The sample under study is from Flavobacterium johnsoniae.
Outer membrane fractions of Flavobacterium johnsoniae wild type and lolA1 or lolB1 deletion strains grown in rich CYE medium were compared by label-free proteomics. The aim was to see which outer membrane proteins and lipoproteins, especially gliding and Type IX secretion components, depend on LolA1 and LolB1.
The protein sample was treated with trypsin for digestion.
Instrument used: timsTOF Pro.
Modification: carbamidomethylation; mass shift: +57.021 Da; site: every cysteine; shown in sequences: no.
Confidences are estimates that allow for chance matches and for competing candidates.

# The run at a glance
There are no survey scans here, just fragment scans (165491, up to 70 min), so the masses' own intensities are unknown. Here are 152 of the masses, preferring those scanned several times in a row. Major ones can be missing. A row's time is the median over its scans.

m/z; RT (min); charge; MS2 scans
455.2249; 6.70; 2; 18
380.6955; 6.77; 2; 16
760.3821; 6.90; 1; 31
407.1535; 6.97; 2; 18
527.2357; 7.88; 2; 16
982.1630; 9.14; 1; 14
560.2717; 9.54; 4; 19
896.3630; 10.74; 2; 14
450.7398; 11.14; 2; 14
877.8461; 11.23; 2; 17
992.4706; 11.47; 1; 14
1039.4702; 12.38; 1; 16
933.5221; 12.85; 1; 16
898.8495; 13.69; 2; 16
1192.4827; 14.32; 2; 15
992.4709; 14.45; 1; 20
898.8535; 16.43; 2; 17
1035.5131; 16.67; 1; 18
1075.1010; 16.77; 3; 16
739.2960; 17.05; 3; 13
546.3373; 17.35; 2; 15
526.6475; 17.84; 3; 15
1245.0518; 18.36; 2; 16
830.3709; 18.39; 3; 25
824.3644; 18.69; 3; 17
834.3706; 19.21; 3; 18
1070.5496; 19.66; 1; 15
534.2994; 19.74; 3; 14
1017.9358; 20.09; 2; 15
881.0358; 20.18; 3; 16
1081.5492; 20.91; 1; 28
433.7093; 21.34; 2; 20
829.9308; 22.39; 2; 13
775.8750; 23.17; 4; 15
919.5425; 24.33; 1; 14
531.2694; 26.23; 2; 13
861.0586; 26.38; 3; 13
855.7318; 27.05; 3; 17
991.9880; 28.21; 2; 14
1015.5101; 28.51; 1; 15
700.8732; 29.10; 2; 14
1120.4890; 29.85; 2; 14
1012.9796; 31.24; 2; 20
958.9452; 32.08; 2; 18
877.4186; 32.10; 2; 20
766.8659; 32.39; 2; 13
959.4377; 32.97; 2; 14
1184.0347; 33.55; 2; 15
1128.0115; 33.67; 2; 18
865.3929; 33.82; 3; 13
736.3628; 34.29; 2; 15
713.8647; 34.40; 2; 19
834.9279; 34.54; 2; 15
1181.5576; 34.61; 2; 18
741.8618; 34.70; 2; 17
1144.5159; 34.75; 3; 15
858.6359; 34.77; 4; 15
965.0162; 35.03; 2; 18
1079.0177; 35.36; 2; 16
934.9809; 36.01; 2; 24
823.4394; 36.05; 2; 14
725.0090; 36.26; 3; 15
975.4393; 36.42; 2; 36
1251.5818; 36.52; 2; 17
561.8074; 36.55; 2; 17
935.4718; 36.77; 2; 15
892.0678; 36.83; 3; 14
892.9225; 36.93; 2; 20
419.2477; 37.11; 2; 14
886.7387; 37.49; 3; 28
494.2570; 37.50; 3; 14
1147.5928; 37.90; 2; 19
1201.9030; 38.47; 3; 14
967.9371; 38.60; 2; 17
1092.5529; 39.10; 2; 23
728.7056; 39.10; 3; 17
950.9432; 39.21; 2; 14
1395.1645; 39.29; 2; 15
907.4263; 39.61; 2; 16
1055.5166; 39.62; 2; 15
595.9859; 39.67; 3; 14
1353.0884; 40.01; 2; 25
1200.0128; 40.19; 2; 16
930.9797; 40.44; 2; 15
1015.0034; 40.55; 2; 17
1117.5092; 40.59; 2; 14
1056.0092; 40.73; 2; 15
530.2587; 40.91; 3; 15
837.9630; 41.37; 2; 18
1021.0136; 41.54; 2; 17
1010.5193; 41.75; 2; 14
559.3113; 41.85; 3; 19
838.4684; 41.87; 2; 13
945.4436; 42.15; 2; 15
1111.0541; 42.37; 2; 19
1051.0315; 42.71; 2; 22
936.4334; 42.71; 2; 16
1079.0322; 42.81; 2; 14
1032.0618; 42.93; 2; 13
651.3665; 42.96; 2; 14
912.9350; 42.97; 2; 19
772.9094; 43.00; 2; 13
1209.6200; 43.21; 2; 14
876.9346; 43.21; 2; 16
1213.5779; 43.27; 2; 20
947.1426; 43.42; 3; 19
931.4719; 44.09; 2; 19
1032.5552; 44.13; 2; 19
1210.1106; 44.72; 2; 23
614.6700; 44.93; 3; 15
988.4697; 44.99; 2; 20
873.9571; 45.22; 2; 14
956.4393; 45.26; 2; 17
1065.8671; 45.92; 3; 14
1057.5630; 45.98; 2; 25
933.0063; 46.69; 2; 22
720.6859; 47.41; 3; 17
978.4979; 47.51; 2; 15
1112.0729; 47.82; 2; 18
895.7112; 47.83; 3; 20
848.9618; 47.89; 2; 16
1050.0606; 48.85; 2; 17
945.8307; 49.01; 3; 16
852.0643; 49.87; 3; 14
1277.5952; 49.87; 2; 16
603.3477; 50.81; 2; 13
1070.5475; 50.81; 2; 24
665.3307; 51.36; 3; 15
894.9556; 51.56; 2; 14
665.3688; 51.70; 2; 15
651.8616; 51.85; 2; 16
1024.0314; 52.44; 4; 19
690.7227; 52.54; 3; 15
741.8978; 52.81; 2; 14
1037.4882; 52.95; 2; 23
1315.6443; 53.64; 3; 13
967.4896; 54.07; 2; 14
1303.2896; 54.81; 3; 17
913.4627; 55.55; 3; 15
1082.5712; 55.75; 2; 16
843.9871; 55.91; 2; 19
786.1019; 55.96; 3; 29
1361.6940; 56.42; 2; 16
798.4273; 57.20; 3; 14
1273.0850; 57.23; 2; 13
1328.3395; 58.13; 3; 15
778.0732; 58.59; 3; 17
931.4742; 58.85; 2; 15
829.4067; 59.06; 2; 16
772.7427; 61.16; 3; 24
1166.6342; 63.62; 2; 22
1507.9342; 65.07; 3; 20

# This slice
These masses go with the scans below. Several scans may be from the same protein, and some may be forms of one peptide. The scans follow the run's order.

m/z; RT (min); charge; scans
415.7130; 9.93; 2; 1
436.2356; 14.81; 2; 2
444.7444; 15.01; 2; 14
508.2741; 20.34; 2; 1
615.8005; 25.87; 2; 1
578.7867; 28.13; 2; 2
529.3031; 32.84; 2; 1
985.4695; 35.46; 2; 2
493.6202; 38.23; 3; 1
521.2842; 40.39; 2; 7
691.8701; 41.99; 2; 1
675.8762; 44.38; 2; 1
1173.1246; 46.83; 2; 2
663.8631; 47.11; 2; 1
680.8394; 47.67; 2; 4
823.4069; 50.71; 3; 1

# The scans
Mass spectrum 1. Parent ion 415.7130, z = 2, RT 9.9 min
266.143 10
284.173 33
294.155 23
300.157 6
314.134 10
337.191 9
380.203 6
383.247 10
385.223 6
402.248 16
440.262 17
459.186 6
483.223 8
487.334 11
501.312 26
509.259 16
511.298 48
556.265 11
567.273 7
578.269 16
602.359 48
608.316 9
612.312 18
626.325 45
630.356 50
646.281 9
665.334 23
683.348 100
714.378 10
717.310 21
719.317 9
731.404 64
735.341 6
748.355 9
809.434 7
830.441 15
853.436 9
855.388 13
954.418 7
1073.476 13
Sequences that fit:
1) FGDAGVHK (confidence 99%)
Marked peaks: 683.348 y7+; 511.298 y5+; 626.325 y6+; 284.173 y2+; 665.334 y7-H2O+; 294.155 int GVH; 440.262 y4+; 383.247 y3+; 608.316 y6-H2O+

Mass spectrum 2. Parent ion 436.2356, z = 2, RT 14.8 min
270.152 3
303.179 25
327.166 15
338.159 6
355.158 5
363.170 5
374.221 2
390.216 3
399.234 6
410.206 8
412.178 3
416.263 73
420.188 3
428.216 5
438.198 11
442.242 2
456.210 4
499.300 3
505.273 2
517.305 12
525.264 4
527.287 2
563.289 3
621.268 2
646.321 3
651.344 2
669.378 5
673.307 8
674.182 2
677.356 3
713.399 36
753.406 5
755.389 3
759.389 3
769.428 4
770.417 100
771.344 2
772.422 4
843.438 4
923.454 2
Sequences that fit:
1) TGN(-17.03)VTIGAR (confidence 75%)
Marked peaks: 770.417 y8+; 416.263 y4+; 713.399 y7+; 303.179 y3+; 327.166 a4+; 517.305 y5+; 438.198 b5-H2O+; 399.234 y4-NH3+; 428.216 a5+; 355.158 b4+; 456.210 b5+; 499.300 y5-H2O+

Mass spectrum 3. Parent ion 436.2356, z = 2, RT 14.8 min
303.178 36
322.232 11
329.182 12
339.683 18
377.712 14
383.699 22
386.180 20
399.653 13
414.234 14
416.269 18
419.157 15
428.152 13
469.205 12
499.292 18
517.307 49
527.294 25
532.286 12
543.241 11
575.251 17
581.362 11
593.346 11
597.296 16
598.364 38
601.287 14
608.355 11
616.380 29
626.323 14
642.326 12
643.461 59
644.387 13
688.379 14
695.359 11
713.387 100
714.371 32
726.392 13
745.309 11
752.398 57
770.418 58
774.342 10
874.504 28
Sequences that fit:
1) TGN(-17.03)VTIGAR (confidence 75%)
Marked peaks: 713.387 y7+; 770.418 y8+; 752.398 y8-H2O+; 517.307 y5+; 598.364 y6-H2O+; 303.178 y3+; 616.380 y6+; 499.292 y5-H2O+; 416.269 y4+; 626.323 b7+

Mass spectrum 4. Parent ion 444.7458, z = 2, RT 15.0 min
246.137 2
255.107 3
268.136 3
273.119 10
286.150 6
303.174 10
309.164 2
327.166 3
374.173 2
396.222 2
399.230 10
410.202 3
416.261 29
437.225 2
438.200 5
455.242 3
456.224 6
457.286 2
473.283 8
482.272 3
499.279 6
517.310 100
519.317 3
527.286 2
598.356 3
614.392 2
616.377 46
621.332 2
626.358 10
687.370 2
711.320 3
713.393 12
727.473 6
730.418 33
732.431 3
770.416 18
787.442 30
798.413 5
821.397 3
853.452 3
Sequences that fit:
1) TGNVTIGAR (confidence 99%)
Marked peaks: 517.310 y5+; 616.377 y6+; 730.418 y7+; 787.442 y8+; 416.261 y4+; 770.416 y8-NH3+; 713.393 y7-NH3+; 273.119 b3+; 303.174 y3+; 399.230 y4-NH3+; 286.150 y3-NH3+; 255.107 b3-H2O+

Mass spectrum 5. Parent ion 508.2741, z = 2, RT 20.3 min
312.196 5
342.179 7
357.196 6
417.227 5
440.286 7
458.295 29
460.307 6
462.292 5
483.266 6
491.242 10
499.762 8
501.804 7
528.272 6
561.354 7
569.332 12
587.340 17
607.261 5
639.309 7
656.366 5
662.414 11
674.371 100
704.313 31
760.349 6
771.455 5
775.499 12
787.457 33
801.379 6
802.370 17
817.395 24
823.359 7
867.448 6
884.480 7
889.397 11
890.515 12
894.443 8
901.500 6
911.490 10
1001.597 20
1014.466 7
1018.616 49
Sequences that fit:
1) NNISEPTLK (confidence 99%)
Marked peaks: 674.371 y6+; 787.457 y7+; 458.295 y4+; 587.340 y5+; 569.332 y5-H2O+; 499.762 precursor-NH3++; 440.286 y4-H2O+; 342.179 b3+; 884.480 y8-NH3+; 901.500 y8+; 656.366 y6-H2O+

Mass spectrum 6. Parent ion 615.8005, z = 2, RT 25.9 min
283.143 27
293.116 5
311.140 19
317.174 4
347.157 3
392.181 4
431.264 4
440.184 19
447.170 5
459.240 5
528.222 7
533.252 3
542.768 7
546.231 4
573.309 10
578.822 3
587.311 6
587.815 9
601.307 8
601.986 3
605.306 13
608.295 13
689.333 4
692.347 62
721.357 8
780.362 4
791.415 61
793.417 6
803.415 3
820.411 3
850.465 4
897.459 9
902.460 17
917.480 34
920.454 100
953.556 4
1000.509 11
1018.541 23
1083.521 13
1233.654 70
Sequences that fit:
1) FYEVSETEVK (confidence 99%)
Marked peaks: 920.454 y8+; 692.347 y6+; 791.415 y7+; 283.143 a2+; 311.140 b2+; 440.184 b3+; 902.460 y8-H2O+; 1083.521 y9+; 605.306 y5+; 587.311 y5-H2O+; 447.170 int SETE; 293.116 int YE; 459.240 y4-NH3+; 392.181 int YEV; 533.252 y9-H2O++

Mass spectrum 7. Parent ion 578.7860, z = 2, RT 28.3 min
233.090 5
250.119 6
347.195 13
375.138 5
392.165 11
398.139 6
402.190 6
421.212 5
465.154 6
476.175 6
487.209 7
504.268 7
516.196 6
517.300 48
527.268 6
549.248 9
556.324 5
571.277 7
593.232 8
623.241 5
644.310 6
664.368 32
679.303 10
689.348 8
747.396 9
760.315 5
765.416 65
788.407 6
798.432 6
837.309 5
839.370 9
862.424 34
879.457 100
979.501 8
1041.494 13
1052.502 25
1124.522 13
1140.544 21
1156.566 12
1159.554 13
Sequences that fit:
1) NYNTFGIEAK (confidence 99%)
Marked peaks: 879.457 y8+; 765.416 y7+; 517.300 y5+; 664.368 y6+; 347.195 y3+; 1156.566 precursor+; 250.119 a2+; 476.175 b4-NH3+

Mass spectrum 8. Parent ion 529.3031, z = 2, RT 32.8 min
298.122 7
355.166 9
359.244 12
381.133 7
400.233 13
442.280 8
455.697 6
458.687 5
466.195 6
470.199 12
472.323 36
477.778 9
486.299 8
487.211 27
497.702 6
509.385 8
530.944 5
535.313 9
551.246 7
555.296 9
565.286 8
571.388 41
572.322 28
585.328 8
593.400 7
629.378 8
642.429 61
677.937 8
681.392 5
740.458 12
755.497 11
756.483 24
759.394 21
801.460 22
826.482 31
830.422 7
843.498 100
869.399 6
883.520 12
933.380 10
Sequences that fit:
1) DVSNAVIAIR (confidence 99%)
Marked peaks: 843.498 y8+; 642.429 y6+; 571.388 y5+; 472.323 y4+; 826.482 y8-NH3+; 487.211 b5+; 756.483 y7+; 359.244 y3+

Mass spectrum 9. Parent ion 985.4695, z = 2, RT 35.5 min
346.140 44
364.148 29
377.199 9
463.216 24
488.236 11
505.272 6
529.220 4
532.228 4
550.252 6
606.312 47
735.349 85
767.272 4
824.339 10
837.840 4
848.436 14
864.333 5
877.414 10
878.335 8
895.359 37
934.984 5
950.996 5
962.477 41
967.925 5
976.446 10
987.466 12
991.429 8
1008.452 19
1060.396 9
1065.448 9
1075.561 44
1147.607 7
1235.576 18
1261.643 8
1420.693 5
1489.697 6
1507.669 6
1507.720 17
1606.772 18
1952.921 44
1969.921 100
Sequences that fit:
1) DTFVSCNAINIETQETK (confidence 99%)
Marked peaks: 1969.921 precursor+; 735.349 y6+; 606.312 y5+; 346.140 b3-H2O+; 1075.561 y9+; 962.477 y8+; 895.359 b8+; 364.148 b3+; 463.216 b4+; 1008.452 b9+; 1606.772 y14+; 1235.576 b11+; 1507.720 y13+; 848.436 y7+; 488.236 y4-NH3+; 824.339 b7+; 877.414 y15++; 976.446 precursor-H2O++; 377.199 y3+; 878.335 b8-NH3+; 991.429 b9-NH3+; 550.252 b5+; 1489.697 y13-H2O+; 1420.693 y12+

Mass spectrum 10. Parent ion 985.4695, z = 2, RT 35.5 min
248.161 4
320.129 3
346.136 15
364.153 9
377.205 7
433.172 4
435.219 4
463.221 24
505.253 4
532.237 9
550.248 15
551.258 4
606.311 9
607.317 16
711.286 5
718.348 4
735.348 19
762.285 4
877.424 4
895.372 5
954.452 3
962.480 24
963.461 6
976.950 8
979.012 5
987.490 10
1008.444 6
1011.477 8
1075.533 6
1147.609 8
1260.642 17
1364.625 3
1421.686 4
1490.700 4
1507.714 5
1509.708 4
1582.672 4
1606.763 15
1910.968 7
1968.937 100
The same precursor as scan 9 and at about the same time. Recurring here: scan 9's b9+, y3+, y5+, y6+, y8+, y13+, y14+ and y15++.
Sequences that fit:
1) DTFVSCNAINIETQETK (confidence 99%)
Marked peaks: 962.480 y8+; 463.221 b4+; 735.348 y6+; 1260.642 y11+; 550.248 b5+; 1606.763 y14+; 346.136 b3-H2O+; 606.311 y5+; 364.153 b3+; 532.237 b5-H2O+; 976.950 precursor-NH3++; 377.205 y3+; 1008.444 b9+; 1507.714 y13+; 895.372 b8+; 505.253 y4+; 877.424 y15++; 1490.700 y13-NH3+; 248.161 y2+; 1364.625 b12+

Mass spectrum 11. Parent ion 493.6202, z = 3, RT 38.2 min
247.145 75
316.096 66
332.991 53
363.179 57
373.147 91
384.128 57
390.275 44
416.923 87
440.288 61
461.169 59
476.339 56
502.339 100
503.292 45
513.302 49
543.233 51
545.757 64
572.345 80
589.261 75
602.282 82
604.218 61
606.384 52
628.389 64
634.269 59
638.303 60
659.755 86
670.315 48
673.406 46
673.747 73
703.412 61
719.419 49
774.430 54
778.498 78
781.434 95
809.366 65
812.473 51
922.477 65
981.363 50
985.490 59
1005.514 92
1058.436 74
Sequences that fit:
1) KFILGGGSNMLLTK (confidence 90%)
Marked peaks: 502.339 b4+; 1005.514 b10+; 719.419 y6+; 673.406 b7+

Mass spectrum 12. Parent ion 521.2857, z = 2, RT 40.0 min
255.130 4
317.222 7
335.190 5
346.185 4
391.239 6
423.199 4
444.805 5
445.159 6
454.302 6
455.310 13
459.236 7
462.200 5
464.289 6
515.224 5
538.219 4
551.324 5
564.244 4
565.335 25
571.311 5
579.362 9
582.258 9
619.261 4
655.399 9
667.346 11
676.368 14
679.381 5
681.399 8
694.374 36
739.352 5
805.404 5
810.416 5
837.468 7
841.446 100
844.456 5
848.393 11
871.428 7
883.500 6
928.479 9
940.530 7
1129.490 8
Sequences that fit:
1) TVFETFGIK (confidence 99%)
Marked peaks: 841.446 y7+; 694.374 y6+; 565.335 y5+; 676.368 y6-H2O+; 940.530 y8+; 317.222 y3+; 464.289 y4+

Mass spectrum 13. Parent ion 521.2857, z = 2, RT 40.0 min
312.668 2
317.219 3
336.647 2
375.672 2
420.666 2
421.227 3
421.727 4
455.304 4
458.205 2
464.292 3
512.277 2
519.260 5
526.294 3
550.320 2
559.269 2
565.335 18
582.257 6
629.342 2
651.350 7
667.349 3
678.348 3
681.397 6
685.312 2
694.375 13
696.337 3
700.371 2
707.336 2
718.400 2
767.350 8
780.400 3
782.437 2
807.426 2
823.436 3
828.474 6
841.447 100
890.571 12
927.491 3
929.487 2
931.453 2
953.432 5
Same precursor as scan 12 and at about the same time. Shared peaks include that scan's y3+, y4+, y5+, y6+ and y7+.
Sequences that fit:
1) TVFETFGIK (confidence 99%)
Marked peaks: 841.447 y7+; 565.335 y5+; 694.375 y6+; 464.292 y4+; 421.227 y7++; 823.436 y7-H2O+; 317.219 y3+; 512.277 precursor-H2O++; 707.336 b6-H2O+

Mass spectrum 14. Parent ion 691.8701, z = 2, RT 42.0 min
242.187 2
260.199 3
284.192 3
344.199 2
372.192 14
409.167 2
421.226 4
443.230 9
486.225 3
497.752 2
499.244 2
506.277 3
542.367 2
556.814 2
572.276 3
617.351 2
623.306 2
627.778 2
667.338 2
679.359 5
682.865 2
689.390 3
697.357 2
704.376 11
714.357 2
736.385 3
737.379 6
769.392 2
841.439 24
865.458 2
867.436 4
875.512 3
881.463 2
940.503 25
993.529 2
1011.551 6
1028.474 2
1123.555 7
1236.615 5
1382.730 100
Sequences that fit:
1) (-17.03)-QFIAVHSVEELK (confidence 99%)
Marked peaks: 1382.730 precursor+; 940.503 y8+; 841.439 y7+; 372.192 b3+; 704.376 y6+; 443.230 b4+; 1123.555 b10+; 1011.551 y9+; 1236.615 b11+; 679.359 b6+; 421.226 y7++; 260.199 y2+; 506.277 y9++; 617.351 y5+; 242.187 y2-H2O+; 497.752 b9++; 682.865 precursor-H2O++; 865.458 b8+; 993.529 y9-H2O+; 344.199 a3+

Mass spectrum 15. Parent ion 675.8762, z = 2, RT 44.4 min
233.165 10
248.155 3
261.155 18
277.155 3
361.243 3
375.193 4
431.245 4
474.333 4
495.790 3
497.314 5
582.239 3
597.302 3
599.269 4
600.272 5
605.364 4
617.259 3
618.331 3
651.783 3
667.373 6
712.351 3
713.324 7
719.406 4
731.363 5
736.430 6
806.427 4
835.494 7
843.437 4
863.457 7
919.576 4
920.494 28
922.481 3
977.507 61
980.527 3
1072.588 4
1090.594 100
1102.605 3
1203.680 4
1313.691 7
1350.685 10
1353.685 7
Sequences that fit:
1) FILGGGSNMLLTK (confidence 99%)
Marked peaks: 1090.594 y11+; 977.507 y10+; 920.494 y9+; 261.155 b2+; 233.165 a2+; 863.457 y8+; 667.373 precursor-NH3++; 474.333 y4+; 719.406 y6+; 1072.588 y11-H2O+; 1203.680 y12+; 605.364 y5+; 361.243 y3+

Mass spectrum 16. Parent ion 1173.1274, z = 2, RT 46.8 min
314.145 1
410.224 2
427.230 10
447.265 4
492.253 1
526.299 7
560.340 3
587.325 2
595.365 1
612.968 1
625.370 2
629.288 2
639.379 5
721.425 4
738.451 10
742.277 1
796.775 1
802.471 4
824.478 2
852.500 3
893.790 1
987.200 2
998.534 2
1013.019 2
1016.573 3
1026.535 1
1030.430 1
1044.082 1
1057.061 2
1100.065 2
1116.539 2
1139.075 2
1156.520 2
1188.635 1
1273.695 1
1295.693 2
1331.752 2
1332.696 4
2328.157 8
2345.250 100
Sequences that fit:
1) NQALVLVNYGNATGQEILNVSK (confidence 90%)
Marked peaks: 2345.250 precursor+; 738.451 b7+; 427.230 b4+; 526.299 b5+; 639.379 b6+; 447.265 y4+; 721.425 b7-NH3+; 802.471 y7+; 852.500 b8+; 560.340 y5+; 1016.573 y19++; 998.534 b9-NH3+; 314.145 b3+; 1273.695 y12+

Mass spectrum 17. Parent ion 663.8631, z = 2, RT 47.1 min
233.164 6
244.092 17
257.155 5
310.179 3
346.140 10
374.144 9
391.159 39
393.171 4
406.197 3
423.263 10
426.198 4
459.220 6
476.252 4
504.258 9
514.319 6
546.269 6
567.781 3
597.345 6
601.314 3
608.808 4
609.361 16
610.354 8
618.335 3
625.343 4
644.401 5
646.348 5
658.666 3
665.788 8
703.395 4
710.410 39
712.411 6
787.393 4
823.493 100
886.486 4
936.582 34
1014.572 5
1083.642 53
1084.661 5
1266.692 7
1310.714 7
Sequences that fit:
1) DQFIITSVIYK (confidence 90%)
Marked peaks: 823.493 y7+; 1083.642 y9+; 710.410 y6+; 391.159 b3+; 936.582 y8+; 244.092 b2+; 609.361 y5+; 423.263 y3+; 597.345 y10-H2O++; 787.393 b7-H2O+; 310.179 y2+

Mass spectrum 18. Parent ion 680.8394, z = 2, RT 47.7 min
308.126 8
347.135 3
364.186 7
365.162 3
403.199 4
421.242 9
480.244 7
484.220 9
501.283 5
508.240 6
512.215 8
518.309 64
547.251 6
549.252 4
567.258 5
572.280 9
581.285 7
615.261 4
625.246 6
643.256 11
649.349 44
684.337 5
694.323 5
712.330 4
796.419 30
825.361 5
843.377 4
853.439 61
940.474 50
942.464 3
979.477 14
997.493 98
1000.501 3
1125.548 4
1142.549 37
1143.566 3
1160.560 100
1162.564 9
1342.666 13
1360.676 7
Sequences that fit:
1) SLYGSGFMPFVR (confidence 99%)
Marked peaks: 1160.560 y10+; 997.493 y9+; 518.309 y4+; 853.439 y7+; 940.474 y8+; 649.349 y5+; 1142.549 y10-H2O+; 796.419 y6+; 979.477 y9-H2O+; 308.126 int YGS; 364.186 b3+; 480.244 a5+; 1360.676 precursor+; 547.251 b6-H2O+; 508.240 b5+; 684.337 a7+; 825.361 b8-H2O+; 694.323 b7-H2O+; 501.283 y4-NH3+; 712.330 b7+; 843.377 b8+; 403.199 b4-H2O+

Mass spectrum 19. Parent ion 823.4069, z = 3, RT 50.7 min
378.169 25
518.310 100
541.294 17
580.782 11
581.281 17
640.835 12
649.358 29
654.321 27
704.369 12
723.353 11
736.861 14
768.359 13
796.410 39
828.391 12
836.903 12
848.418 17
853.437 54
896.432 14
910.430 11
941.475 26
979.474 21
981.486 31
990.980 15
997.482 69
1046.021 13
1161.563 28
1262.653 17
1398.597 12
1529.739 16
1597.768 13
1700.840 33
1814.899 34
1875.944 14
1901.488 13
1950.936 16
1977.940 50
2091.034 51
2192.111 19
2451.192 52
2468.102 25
Compared with scan 18, this peptide measures about 1107.53 Da heavier. Shared peaks include scan 18's y4+, y5+, y6+, y7+ and y9+.
Sequences that fit:
1) YDVLYNPDKSLYGSGFMPFVR (confidence 99%)
Marked peaks: 518.310 y4+; 997.482 y9+; 853.437 y7+; 2091.034 y18+; 1977.940 y17+; 796.410 y6+; 1814.899 y16+; 1700.840 y15+; 649.358 y5+; 654.321 b5+; 378.169 b3+; 979.474 y9-H2O+; 541.294 int PDKSL; 1046.021 y18++; 1597.768 b14-H2O+; 768.359 b6+; 828.391 b15-NH3++; 836.903 b15++; 580.782 y10++; 910.430 b16++

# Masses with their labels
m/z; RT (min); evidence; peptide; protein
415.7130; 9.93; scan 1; FGDAGVHK; murB
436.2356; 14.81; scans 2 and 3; TGN(-17.03)VTIGAR (uncertain); Alpha-ketoglutarate decarboxylase (A0A1M5H4P3), if the peptide is right
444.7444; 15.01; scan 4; TGNVTIGAR; Alpha-ketoglutarate decarboxylase (A0A1M5H4P3)
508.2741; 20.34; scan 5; NNISEPTLK; murB
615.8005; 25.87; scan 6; FYEVSETEVK; murB
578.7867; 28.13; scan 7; NYNTFGIEAK; murB
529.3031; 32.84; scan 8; DVSNAVIAIR; murB
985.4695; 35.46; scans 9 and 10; DTFVSCNAINIETQETK; murB
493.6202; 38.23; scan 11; KFILGGGSNMLLTK; murB
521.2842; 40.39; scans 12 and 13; TVFETFGIK; murB
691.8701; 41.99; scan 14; (-17.03)-QFIAVHSVEELK; murB
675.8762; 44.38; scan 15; FILGGGSNMLLTK; murB
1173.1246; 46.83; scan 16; NQALVLVNYGNATGQEILNVSK; murB
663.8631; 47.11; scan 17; DQFIITSVIYK; murB
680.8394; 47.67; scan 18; SLYGSGFMPFVR; Alpha-ketoglutarate decarboxylase (A0A1M5H4P3)
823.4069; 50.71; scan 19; YDVLYNPDKSLYGSGFMPFVR; Alpha-ketoglutarate decarboxylase (A0A1M5H4P3)

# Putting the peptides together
- Scans 1, 5, 6, 7, 8, 9, 10, 11, 12, 13, 14, 15, 16 and 17: 12 peptides of UDP-N-acetylenolpyruvoylglucosamine reductase (murB, A5FNG4). These scans cover residues 11-20, 23-34, 45-58, 134-150, 172-182, 204-222, 261-270, 287-316 and 321-329 of its 337 residues.
- Scans 4, 18 and 19: 3 peptides of Alpha-ketoglutarate decarboxylase (SAMN05444388_101693, A0A1M5H4P3). These scans cover residues 151-180 of its 183 residues. Scans 2 and 3 may belong here too.